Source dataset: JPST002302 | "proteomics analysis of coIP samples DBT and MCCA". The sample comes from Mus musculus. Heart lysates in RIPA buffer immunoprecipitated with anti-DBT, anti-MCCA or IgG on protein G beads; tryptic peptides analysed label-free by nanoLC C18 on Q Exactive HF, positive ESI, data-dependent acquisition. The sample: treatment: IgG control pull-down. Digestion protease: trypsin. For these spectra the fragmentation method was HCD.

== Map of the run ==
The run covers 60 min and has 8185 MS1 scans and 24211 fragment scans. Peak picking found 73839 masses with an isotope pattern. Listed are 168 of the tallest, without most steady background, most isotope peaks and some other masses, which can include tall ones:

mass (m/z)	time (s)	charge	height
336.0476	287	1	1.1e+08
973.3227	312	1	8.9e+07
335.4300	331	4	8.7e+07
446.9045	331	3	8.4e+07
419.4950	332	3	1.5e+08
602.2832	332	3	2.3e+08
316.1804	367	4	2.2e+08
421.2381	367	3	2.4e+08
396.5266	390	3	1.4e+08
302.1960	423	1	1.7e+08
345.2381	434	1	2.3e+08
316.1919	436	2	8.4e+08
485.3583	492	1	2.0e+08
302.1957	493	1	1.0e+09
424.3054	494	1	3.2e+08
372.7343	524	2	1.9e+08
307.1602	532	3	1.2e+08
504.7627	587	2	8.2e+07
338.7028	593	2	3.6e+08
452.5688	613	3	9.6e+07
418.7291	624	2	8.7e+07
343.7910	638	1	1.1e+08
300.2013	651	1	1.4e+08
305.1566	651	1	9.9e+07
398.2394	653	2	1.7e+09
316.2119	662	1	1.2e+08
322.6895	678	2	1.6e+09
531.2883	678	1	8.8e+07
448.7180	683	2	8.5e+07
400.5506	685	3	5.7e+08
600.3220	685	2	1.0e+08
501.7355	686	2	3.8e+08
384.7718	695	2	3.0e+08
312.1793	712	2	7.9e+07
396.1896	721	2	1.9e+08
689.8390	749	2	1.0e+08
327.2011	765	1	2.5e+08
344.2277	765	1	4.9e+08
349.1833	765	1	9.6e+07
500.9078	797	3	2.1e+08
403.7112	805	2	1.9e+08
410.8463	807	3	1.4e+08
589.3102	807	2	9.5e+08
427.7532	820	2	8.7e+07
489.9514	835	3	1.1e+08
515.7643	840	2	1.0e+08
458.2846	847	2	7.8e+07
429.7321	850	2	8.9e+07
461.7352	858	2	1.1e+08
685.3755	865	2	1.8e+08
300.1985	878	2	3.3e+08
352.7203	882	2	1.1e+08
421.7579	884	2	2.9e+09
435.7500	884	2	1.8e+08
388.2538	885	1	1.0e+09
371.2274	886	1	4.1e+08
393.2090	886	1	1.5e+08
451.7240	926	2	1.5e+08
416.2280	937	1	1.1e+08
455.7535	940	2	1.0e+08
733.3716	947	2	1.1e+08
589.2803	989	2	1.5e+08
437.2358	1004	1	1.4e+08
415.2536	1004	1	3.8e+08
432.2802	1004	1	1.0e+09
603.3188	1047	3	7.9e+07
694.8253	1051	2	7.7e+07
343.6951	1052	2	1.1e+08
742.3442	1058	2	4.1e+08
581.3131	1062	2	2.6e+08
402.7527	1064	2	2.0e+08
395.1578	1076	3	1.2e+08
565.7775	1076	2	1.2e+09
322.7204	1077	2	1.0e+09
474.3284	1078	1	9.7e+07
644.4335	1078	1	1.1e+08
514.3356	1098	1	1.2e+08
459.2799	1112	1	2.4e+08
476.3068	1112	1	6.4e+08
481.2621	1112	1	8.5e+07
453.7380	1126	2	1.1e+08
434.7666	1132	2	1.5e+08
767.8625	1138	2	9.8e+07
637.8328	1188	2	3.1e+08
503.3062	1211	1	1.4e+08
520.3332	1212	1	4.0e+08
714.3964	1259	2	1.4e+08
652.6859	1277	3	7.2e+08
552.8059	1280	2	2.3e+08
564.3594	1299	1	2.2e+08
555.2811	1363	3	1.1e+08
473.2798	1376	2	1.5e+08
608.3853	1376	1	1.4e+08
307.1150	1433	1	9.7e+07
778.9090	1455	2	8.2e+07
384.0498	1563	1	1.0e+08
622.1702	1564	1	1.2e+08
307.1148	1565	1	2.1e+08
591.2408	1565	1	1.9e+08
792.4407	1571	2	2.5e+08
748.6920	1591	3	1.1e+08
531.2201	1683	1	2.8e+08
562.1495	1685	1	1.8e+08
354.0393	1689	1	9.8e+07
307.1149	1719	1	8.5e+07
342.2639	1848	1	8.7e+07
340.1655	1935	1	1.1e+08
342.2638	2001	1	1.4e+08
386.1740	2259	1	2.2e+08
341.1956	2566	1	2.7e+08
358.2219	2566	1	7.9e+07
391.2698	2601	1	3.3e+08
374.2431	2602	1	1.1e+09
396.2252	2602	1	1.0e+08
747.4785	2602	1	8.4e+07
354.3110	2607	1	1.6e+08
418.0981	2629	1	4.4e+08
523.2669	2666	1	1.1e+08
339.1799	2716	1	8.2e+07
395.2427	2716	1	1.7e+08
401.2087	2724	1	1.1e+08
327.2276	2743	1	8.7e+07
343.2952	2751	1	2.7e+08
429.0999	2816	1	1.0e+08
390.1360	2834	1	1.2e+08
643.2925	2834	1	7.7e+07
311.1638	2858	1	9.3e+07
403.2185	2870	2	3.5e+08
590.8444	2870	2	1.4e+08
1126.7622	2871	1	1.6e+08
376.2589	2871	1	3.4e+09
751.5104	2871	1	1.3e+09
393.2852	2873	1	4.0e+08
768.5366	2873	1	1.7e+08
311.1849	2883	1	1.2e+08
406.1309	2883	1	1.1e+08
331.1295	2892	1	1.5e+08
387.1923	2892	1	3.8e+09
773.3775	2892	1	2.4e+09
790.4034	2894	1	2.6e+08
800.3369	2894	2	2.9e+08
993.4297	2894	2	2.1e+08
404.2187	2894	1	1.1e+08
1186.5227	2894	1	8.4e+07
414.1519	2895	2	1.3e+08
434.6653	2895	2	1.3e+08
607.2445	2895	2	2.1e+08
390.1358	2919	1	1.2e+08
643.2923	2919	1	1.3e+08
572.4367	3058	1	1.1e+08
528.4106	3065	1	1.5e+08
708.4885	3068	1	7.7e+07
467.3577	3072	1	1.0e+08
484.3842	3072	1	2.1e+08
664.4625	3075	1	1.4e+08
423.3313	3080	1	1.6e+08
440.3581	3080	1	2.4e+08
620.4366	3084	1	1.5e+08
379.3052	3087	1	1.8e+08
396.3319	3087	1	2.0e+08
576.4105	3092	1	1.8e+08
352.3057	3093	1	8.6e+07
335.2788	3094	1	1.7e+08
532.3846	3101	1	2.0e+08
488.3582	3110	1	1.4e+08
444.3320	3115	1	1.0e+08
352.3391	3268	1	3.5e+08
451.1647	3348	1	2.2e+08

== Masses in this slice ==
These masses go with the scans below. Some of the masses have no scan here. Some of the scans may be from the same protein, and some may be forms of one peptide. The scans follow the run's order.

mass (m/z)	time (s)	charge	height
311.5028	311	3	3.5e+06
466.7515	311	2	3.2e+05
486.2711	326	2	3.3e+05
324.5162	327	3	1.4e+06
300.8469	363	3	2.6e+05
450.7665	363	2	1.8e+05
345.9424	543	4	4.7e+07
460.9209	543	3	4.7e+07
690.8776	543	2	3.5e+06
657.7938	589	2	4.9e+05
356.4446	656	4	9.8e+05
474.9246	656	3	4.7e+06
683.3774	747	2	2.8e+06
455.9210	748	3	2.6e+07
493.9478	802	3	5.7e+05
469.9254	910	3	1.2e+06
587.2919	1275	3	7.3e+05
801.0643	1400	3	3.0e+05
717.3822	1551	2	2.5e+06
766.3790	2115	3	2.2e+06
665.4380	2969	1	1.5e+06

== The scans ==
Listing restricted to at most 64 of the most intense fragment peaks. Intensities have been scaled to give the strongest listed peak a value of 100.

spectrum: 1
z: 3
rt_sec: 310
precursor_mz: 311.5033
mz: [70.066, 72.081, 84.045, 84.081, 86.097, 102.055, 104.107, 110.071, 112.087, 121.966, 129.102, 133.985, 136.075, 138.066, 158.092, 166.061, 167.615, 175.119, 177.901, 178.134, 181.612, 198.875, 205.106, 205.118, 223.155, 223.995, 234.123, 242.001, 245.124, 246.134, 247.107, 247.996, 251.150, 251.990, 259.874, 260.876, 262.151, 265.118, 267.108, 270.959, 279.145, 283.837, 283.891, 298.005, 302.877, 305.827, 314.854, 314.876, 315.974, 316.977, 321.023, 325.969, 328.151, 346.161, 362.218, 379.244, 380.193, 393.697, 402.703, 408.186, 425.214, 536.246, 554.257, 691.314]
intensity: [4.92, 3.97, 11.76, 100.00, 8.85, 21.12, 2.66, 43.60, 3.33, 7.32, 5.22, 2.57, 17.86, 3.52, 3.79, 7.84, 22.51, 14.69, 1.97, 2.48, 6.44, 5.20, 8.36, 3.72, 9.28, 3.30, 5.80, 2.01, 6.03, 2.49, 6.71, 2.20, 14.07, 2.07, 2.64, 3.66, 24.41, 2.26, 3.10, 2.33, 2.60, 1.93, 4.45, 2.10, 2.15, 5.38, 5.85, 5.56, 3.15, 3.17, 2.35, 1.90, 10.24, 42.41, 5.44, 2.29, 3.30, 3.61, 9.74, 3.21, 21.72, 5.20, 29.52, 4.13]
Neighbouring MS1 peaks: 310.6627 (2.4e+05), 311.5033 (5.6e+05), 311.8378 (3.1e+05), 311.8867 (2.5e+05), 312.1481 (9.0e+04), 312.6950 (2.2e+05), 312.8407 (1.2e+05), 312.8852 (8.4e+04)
Peak labels: {"175.119": "y1 +R", "262.151": "y2 +S", "425.214": "y3 +Y", "554.257": "y4 +E", "691.314": "y5 +H", "346.161": "y5++", "402.703": "y6++ +L", "379.244": "b3 +KLH", "158.092": "y1-NH3", "245.124": "y2-NH3", "408.186": "y3-NH3", "536.246": "y4-H2O", "393.697": "y6-H2O++", "362.218": "b3-NH3", "181.612": "b3-NH3++", "246.134": "b4-NH3++", "305.827": "parent-NH3+++", "223.155": "int. LH-CO", "251.150": "int. LH", "267.108": "int. HE", "380.193": "int. LHE", "84.045": "imm(E-H2O)", "84.081": "imm(K-NH3)", "86.097": "imm(L/I)", "102.055": "imm(E)", "110.071": "imm(H)", "112.087": "imm(R-NH3)", "136.075": "imm(Y)"}
Top hit: KLHEYSR [99%]

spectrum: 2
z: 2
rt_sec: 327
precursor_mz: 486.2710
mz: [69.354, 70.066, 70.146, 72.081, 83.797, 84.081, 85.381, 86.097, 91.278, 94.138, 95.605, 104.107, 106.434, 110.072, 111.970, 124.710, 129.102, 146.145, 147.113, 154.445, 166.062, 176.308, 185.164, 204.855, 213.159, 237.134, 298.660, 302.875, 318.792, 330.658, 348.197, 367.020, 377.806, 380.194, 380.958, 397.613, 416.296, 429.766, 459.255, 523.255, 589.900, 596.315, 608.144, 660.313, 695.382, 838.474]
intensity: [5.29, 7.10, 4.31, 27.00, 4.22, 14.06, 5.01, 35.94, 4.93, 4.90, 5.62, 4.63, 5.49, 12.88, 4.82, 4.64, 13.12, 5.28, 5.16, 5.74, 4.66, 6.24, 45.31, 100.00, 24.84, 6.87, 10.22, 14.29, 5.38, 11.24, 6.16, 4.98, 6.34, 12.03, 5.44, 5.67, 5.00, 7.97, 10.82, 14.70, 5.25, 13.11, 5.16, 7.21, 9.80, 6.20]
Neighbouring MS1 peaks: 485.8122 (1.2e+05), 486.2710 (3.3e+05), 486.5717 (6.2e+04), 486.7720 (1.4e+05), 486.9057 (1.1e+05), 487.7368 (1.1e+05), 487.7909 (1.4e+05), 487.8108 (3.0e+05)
Peak labels: {"147.113": "y1 +K", "523.255": "y4 +TQM(+15.99)", "660.313": "y5 +H", "330.658": "y5++", "380.194": "y6++ +V", "213.159": "b2 +VI", "129.102": "y1-H2O", "459.255": "y4-CH4SO", "596.315": "y5-CH4SO", "298.660": "y5-CH4SO++", "695.382": "y6-CH4SO", "348.197": "y6-CH4SO++", "185.164": "a2", "72.081": "imm(V)", "84.081": "imm(K-NH3)", "86.097": "imm(L/I)", "110.072": "imm(H)"}
Top hit: VIVHTQM(+15.99)K [95%]

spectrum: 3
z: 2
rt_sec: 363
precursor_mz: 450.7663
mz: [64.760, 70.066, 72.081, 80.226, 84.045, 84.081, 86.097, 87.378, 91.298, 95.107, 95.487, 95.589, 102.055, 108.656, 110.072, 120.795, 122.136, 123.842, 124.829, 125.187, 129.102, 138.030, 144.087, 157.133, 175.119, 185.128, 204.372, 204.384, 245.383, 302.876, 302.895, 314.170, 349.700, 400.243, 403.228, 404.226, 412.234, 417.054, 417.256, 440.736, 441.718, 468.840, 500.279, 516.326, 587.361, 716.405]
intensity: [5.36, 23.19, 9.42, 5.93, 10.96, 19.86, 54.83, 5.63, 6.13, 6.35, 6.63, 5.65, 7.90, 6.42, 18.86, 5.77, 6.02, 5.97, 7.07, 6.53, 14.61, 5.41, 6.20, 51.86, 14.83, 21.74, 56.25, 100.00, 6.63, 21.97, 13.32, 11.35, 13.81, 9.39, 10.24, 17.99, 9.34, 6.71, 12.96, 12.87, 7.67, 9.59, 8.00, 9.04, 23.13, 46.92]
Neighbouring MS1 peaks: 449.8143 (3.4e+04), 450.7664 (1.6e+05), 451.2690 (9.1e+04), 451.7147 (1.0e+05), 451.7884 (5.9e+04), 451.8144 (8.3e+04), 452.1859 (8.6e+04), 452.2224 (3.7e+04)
Peak labels: {"175.119": "y1 +R", "417.256": "y3 +NK", "516.326": "y4 +V", "587.361": "y5 +A", "716.405": "y6 +E", "185.128": "b2 +AL", "314.170": "b3 +E", "349.700": "y6-H2O++", "157.133": "a2", "72.081": "imm(V)", "84.045": "imm(E-H2O)", "84.081": "imm(K-NH3)", "86.097": "imm(L/I)", "102.055": "imm(E)"}
Top hit: ALEAVNKR [98%]

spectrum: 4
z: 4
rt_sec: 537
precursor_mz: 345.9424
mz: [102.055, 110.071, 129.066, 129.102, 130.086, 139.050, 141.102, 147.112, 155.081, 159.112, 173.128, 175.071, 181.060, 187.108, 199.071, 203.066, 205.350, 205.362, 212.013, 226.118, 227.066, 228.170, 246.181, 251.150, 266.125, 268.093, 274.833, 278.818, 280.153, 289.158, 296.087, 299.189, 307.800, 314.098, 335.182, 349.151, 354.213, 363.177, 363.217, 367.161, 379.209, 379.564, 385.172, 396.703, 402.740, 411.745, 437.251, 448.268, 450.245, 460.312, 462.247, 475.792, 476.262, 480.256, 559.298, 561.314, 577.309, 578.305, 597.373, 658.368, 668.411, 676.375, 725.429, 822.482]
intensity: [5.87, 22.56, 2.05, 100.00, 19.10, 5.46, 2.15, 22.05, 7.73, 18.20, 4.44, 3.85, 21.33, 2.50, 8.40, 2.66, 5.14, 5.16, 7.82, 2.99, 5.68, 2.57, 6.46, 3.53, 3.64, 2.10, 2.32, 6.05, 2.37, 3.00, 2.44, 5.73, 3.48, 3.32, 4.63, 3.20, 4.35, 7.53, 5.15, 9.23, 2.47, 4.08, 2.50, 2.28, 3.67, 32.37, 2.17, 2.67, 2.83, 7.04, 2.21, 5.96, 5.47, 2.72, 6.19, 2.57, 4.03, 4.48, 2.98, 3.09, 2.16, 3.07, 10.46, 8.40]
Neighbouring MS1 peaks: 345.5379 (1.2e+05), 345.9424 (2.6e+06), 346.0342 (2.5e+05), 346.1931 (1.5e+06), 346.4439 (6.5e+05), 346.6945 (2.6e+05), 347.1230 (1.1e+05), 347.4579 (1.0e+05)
Peak labels: {"147.112": "y1 +K", "246.181": "y2 +V", "460.312": "y4 +LT", "597.373": "y5 +H", "299.189": "y5++", "668.411": "y6 +A", "725.429": "y7 +G", "363.217": "y7++", "822.482": "y8 +P", "411.745": "y8++", "274.833": "y8+++", "475.792": "y9++ +K", "379.564": "y11+++ +SV", "129.102": "y1-H2O", "130.086": "y1-NH3", "228.170": "y2-H2O", "354.213": "y7-H2O++", "402.740": "y8-H2O++", "227.066": "b2-H2O", "314.098": "b3-H2O", "102.055": "a1", "226.118": "int. PGA", "266.125": "int. GAH", "363.177": "int. PGAH", "379.209": "int. GAHL", "476.262": "int. PGAHL", "577.309": "int. PGAHLT", "110.071": "imm(H)"}
Top hit: EDSVKPGAHLTVK [99%]

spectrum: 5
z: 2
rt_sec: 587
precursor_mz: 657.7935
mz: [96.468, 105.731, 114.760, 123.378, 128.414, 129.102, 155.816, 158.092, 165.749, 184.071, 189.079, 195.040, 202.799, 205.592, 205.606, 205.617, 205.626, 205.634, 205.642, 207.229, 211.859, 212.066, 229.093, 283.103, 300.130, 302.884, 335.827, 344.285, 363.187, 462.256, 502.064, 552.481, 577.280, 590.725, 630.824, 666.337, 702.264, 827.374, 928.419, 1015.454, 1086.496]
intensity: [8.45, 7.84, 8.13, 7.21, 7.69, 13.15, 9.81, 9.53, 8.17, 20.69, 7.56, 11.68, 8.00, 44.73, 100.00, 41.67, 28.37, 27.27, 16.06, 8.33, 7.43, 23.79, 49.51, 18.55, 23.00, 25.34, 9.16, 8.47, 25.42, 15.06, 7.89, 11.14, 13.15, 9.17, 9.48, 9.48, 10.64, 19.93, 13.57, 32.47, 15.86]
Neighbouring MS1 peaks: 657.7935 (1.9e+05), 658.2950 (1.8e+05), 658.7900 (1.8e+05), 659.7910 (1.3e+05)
Peak labels: {"363.187": "y3 +TDK", "462.256": "y4 +V", "577.280": "y5 +D", "827.374": "y7 +SY", "928.419": "y8 +T", "1015.454": "y9 +S", "1086.496": "y10 +A", "229.093": "b2 +NN", "300.130": "b3 +A", "129.102": "y1-H2O", "212.066": "b2-NH3", "283.103": "b3-NH3"}
Top hit: NNASTSYDVTDK [99%]

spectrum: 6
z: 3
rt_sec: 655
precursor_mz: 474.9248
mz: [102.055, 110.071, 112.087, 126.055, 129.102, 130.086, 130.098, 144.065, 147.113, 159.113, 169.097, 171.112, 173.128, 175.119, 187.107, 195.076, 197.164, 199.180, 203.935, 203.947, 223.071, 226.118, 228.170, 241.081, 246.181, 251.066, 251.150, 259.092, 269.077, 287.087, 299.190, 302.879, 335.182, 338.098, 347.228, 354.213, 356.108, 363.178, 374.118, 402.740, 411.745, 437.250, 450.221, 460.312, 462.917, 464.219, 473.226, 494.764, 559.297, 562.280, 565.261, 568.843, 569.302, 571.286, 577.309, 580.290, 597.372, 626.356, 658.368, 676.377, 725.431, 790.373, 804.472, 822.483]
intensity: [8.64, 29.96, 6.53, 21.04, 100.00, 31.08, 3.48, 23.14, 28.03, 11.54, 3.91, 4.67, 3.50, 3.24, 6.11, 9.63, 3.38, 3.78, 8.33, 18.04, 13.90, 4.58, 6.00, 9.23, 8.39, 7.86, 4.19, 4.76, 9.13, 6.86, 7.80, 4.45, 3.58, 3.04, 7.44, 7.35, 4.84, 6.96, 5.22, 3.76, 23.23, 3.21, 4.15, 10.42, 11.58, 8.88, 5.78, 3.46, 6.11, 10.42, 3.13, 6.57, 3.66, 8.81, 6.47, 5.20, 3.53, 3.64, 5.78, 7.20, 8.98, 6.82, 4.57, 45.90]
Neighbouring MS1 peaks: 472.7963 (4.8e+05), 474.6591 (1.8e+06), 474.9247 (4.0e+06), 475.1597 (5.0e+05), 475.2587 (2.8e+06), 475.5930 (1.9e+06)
Against scan 4, this peptide measures about 42.01 Da heavier. Shared peaks include scan 4's y1, y2, y4, y5, y5++, y7, y8 and y8++.
Peak labels: {"147.113": "y1 +K", "246.181": "y2 +V", "347.228": "y3 +T", "460.312": "y4 +L", "597.372": "y5 +H", "299.190": "y5++", "725.431": "y7 +GA", "822.483": "y8 +P", "411.745": "y8++", "568.843": "y11++ +SVK", "626.356": "y12++ +D", "287.087": "b2 +(+42.01)-ED", "374.118": "b3 +S", "129.102": "y1-H2O", "130.086": "y1-NH3", "228.170": "y2-H2O", "354.213": "y7-H2O++", "804.472": "y8-H2O", "402.740": "y8-H2O++", "269.077": "b2-H2O", "356.108": "b3-H2O", "473.226": "b9-H2O++", "580.290": "b11-H2O++", "144.065": "a1", "259.092": "a2", "159.113": "int. SV-CO", "169.097": "int. SV-H2O", "187.107": "int. SV", "226.118": "int. PGA", "251.150": "int. HL", "363.178": "int. PGAH", "577.309": "int. PGAHLT", "102.055": "imm(E)", "110.071": "imm(H)"}
Top hit: (+42.01)-EDSVKPGAHLTVK [99%]

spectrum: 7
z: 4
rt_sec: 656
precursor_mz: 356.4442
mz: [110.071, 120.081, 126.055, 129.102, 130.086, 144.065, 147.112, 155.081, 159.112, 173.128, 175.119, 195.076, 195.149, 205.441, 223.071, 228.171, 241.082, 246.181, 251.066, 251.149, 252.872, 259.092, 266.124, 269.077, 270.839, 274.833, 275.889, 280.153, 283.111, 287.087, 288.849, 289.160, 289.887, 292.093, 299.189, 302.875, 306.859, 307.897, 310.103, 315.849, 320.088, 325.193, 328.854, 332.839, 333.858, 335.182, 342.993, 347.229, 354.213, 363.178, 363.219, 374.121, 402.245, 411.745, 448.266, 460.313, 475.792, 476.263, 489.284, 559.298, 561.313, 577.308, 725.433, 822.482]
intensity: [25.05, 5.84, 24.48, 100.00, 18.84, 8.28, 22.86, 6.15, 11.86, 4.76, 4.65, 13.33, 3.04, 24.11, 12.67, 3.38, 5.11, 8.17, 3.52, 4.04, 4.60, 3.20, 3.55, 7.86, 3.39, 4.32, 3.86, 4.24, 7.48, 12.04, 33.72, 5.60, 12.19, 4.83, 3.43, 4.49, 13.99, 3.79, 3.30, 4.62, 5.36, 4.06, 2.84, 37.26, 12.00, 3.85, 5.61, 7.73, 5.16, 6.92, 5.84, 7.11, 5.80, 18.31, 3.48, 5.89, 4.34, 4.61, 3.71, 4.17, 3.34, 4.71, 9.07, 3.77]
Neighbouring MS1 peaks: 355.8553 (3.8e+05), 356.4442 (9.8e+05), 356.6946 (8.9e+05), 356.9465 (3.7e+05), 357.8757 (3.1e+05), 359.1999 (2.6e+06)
Same neutral mass as scan 6, in a different charge state and at about the same time. Shared peaks include that scan's y1, y2, y3, y4, y5++, y7, y8 and y8++.
Peak labels: {"147.112": "y1 +K", "246.181": "y2 +V", "347.229": "y3 +T", "460.313": "y4 +L", "299.189": "y5++ +H", "725.433": "y7 +GA", "363.219": "y7++", "822.482": "y8 +P", "411.745": "y8++", "274.833": "y8+++", "475.792": "y9++ +K", "287.087": "b2 +(+42.01)-ED", "374.121": "b3 +S", "129.102": "y1-H2O", "130.086": "y1-NH3", "228.171": "y2-H2O", "354.213": "y7-H2O++", "269.077": "b2-H2O", "144.065": "a1", "259.092": "a2", "266.124": "int. GAH", "363.178": "int. PGAH", "476.263": "int. PGAHL", "577.308": "int. PGAHLT", "110.071": "imm(H)"}
Top hit: (+42.01)-EDSVKPGAHLTVK [99%]

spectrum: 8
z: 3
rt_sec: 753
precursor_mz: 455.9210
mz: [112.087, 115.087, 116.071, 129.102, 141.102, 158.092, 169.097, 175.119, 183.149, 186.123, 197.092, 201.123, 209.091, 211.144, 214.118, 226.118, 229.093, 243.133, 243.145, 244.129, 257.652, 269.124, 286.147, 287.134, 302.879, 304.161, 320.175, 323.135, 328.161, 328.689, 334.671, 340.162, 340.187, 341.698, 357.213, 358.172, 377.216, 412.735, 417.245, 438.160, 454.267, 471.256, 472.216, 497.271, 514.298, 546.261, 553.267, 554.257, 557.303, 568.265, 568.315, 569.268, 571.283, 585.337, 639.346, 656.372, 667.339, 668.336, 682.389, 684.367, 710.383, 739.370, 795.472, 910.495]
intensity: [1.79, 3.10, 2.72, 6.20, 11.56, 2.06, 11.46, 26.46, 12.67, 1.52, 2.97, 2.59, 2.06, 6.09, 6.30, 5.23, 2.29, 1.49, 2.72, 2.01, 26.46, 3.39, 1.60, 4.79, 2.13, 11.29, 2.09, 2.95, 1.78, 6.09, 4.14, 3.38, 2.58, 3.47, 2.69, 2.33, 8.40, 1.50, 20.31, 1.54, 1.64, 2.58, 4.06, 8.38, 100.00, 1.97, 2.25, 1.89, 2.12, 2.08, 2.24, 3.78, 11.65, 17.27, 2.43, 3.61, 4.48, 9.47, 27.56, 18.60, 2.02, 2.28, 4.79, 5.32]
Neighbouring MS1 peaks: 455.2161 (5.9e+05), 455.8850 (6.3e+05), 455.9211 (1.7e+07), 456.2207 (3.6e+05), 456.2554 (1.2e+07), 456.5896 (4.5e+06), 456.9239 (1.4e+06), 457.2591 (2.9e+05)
Peak labels: {"175.119": "y1 +R", "304.161": "y2 +E", "417.245": "y3 +I", "514.298": "y4 +P", "257.652": "y4++", "585.337": "y5 +A", "682.389": "y6 +P", "341.698": "y6++", "795.472": "y7 +L", "910.495": "y8 +D", "214.118": "b2 +VN", "328.161": "b3 +N", "571.283": "b5 +KD", "286.147": "b5++", "684.367": "b6 +L", "158.092": "y1-NH3", "287.134": "y2-NH3", "497.271": "y4-NH3", "197.092": "b2-NH3", "553.267": "b5-H2O", "554.257": "b5-NH3", "667.339": "b6-NH3", "186.123": "a2", "656.372": "a6", "141.102": "int. PA-CO", "169.097": "int. PA", "183.149": "int. LP-CO", "211.144": "int. LP", "229.093": "int. NN", "243.133": "int. IE", "243.145": "int. NK", "244.129": "int. KD", "340.187": "int. PIE", "357.213": "int. KDL", "358.172": "int. NKD", "454.267": "int. KDLP", "471.256": "int. NKDL", "472.216": "int. NNKD", "112.087": "imm(R-NH3)"}
Top hit: VNNKDLPAPIER [99%]

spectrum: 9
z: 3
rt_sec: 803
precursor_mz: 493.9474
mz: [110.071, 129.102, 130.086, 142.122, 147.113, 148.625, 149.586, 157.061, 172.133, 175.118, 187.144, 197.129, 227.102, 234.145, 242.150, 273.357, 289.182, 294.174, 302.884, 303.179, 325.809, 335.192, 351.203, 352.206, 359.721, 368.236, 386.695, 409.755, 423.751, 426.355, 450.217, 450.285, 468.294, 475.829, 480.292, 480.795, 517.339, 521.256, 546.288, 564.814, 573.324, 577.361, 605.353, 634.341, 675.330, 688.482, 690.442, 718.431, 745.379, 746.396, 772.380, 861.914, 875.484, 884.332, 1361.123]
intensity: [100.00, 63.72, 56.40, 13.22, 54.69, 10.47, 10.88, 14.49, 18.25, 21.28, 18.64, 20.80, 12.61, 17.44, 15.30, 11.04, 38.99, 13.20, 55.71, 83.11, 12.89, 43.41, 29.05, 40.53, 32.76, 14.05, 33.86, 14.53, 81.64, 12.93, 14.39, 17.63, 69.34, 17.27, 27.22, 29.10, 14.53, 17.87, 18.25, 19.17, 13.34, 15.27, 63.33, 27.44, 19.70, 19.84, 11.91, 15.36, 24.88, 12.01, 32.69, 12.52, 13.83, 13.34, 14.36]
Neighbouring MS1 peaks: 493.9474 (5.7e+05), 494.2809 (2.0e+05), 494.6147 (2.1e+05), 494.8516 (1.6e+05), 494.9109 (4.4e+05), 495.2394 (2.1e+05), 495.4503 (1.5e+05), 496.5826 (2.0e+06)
Peak labels: {"147.113": "y1 +K", "234.145": "y2 +S", "335.192": "y3 +T", "450.217": "y4 +D", "521.256": "y5 +A", "634.341": "y6 +L", "875.484": "y8 +IQ", "468.294": "b4", "605.353": "b5 +H", "303.179": "b5++", "718.431": "b6 +I", "359.721": "b6++", "423.751": "b7++ +Q", "480.292": "b8++ +L", "573.324": "b10++ +AD", "129.102": "y1-H2O", "130.086": "y1-NH3", "745.379": "y7-NH3", "175.118": "b3-H2O++", "450.285": "b4-H2O", "294.174": "b5-H2O++", "564.814": "b10-NH3++", "690.442": "a6", "242.150": "int. IQ", "110.071": "imm(H)", "480.795": "b8++ 13C"}
Top hit: RLPTHIQLADTSK [99%]

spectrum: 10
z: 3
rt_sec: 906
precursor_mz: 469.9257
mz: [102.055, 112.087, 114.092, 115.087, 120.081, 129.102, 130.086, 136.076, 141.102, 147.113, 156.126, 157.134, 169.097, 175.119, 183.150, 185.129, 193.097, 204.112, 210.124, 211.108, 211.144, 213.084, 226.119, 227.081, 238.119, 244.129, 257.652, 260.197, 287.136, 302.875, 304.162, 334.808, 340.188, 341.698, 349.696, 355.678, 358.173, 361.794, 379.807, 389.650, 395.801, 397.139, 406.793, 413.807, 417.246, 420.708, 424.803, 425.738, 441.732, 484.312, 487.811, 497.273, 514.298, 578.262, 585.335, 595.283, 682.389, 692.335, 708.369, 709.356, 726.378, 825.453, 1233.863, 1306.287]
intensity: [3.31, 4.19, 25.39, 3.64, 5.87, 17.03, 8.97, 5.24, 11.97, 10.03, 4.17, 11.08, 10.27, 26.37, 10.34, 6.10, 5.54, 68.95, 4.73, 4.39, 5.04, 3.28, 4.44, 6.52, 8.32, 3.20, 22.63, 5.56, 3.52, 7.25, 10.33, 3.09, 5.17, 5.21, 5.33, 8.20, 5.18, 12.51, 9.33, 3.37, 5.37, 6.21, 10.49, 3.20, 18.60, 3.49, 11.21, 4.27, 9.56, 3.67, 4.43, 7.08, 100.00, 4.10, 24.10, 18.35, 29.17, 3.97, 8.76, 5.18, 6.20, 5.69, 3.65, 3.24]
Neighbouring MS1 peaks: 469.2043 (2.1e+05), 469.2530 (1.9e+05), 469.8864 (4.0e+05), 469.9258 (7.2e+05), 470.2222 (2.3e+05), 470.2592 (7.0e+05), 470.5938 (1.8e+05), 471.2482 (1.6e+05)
Compared with scan 8, the neutral mass is about 42.01 Da heavier. Shared peaks include scan 8's y1, y2, y3, y4, y4++, y5, y6 and y6++. Moved by the same mass: scan 8's b6 to 726.378.
Peak labels: {"175.119": "y1 +R", "304.162": "y2 +E", "417.246": "y3 +I", "514.298": "y4 +P", "257.652": "y4++", "585.335": "y5 +A", "682.389": "y6 +P", "341.698": "y6++", "726.378": "b6", "287.136": "y2-NH3", "497.273": "y4-NH3", "238.119": "b2-H2O", "595.283": "b5-H2O", "708.369": "b6-H2O", "709.356": "b6-NH3", "114.092": "a1", "141.102": "int. PA-CO", "169.097": "int. PA", "183.150": "int. LP-CO", "211.144": "int. LP", "244.129": "int. KD", "340.188": "int. PIE", "358.173": "int. NKD", "102.055": "imm(E)", "112.087": "imm(R-NH3)"}
Top hit: (+42.01)-VNNKDLPAPIER [95%]

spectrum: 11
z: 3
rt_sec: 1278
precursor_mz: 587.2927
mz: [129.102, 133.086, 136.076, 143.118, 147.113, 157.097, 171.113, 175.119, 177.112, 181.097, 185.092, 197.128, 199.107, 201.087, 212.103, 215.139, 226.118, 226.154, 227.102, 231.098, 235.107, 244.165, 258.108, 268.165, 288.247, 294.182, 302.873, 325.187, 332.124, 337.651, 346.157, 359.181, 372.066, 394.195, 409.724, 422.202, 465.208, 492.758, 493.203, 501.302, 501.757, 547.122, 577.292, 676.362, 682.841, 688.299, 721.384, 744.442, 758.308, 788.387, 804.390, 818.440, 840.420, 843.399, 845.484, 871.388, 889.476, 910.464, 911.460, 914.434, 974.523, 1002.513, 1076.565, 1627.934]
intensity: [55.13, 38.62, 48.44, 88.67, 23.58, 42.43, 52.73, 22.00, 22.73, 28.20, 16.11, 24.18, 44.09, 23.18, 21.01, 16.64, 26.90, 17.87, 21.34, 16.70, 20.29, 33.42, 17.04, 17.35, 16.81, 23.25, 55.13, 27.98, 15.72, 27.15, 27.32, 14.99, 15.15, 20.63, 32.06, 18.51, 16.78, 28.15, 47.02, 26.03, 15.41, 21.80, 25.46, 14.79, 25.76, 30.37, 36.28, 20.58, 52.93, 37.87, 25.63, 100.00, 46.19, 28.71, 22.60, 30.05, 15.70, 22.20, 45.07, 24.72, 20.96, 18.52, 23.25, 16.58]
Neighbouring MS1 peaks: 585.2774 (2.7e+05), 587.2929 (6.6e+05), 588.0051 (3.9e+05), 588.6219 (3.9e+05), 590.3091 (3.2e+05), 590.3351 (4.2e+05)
Peak labels: {"147.113": "y1 +K", "501.302": "y5", "721.384": "y7 +GY", "818.440": "y8 +P", "409.724": "y8++", "889.476": "y9 +A", "682.841": "y13++", "788.387": "y15++ +PN", "185.092": "b2 +SP", "758.308": "b7", "871.388": "b8 +I", "129.102": "y1-H2O", "157.097": "a2", "843.399": "a8", "226.118": "int. APG", "268.165": "int. GPL", "136.076": "imm(Y)"}
Top hit: SPPNPENIAPGYSGPLK with a sodium ion in place of a proton (+21.982 Da); the site is not settled [85%]

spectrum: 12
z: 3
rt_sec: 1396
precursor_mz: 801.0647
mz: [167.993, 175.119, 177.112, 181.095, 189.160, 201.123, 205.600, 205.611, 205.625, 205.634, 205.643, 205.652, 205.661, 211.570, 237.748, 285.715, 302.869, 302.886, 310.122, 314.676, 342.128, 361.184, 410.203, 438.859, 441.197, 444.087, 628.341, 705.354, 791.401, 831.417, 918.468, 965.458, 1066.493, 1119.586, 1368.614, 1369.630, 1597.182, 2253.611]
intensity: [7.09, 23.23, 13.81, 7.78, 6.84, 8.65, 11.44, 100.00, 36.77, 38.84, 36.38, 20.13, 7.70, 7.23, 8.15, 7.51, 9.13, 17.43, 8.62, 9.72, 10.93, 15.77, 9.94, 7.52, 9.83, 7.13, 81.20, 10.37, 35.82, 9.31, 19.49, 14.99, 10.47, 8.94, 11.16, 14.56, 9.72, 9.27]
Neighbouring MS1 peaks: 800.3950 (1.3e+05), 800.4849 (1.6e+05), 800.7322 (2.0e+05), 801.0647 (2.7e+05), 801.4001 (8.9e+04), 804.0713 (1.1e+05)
Peak labels: no assignments
Top hit: no reliable match

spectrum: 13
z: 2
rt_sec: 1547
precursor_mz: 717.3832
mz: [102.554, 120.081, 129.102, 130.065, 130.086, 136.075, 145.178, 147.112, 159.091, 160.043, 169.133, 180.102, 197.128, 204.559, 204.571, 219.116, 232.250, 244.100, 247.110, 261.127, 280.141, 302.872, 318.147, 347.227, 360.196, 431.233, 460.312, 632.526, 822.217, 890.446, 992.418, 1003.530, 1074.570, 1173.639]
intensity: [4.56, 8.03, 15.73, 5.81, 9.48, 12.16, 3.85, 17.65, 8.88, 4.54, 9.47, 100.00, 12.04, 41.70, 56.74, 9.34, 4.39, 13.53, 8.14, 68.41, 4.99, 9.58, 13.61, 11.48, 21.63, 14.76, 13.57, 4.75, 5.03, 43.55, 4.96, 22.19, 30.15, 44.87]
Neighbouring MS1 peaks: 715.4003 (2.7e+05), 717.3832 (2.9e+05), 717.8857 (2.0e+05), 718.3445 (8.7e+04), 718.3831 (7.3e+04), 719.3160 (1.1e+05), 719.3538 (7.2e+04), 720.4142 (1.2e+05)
Peak labels: {"147.112": "y1 +K", "347.227": "y3 +SI", "460.312": "y4 +L", "890.446": "y8", "1003.530": "y9 +L", "1074.570": "y10 +A", "1173.639": "y11 +V", "261.127": "b2 +IM(+15.99)", "360.196": "b3 +V", "431.233": "b4 +A", "129.102": "y1-H2O", "130.086": "y1-NH3", "197.128": "b2-CH4SO", "219.116": "int. M(+15.99)V-CO", "247.110": "int. M(+15.99)V", "318.147": "int. M(+15.99)VA"}
Top hit: IM(+15.99)VALGEEDLSIK [99%]

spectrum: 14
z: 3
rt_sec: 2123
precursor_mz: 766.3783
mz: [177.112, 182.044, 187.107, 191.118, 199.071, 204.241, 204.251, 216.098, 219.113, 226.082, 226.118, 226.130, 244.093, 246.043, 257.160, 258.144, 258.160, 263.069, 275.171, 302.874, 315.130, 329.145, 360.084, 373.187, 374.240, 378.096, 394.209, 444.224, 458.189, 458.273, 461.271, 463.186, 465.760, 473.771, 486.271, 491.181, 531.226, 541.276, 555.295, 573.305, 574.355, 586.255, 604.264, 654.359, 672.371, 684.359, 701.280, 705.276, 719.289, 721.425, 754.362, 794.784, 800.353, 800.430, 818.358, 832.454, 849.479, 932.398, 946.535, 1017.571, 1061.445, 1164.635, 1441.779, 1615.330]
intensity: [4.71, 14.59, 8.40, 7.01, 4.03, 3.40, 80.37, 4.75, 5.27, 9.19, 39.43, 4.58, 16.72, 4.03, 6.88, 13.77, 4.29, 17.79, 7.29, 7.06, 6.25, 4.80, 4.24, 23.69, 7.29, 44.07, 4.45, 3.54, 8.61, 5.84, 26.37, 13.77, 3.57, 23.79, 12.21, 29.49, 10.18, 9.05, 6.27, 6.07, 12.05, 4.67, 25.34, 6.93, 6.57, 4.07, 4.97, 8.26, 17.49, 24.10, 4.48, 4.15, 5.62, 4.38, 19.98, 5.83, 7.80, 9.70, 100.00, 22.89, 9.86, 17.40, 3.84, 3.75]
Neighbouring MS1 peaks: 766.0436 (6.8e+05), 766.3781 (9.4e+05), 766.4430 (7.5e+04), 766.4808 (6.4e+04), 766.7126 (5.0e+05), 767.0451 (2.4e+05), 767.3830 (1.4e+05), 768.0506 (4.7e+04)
Peak labels: no assignments
Top hit: no peptide assigned

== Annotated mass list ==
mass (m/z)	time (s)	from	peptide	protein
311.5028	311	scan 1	KLHEYSR	Ndufa10
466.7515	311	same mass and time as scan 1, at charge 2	KLHEYSR	Ndufa10
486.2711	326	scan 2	VIVHTQM(+15.99)K	Rpl3l
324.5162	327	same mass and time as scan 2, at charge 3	VIVHTQM(+15.99)K	Rpl3l
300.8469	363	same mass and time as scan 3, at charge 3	ALEAVNKR	Nt5c1a
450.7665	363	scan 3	ALEAVNKR	Nt5c1a
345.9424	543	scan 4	EDSVKPGAHLTVK	Hnrnpa3
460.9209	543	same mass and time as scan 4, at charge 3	EDSVKPGAHLTVK	Hnrnpa3
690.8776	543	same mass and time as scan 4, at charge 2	EDSVKPGAHLTVK	Hnrnpa3
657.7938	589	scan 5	NNASTSYDVTDK	Rpl3l
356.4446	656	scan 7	(+42.01)-EDSVKPGAHLTVK	Hnrnpa3
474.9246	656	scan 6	(+42.01)-EDSVKPGAHLTVK	Hnrnpa3
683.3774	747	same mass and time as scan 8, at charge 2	VNNKDLPAPIER	Ighg2a (or a close relative)
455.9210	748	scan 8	VNNKDLPAPIER	Ighg2a (or a close relative)
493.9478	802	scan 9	RLPTHIQLADTSK	Mlip
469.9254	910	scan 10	(+42.01)-VNNKDLPAPIER	Ighg2a (or a close relative)
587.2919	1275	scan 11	SPPNPENIAPGYSGPLK with a sodium ion in place of a proton (+21.982 Da); the site is not settled	Myoz2
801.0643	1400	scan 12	no label	-
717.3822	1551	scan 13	IM(+15.99)VALGEEDLSIK	Pdk2
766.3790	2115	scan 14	no label	-
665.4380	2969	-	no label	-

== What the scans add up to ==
- Scans 2 and 5: 2 peptides of Large ribosomal subunit protein uL3-like (Rpl3l, E9PWZ3). These scans cover residues 162-169 and 301-312 of its 407 residues.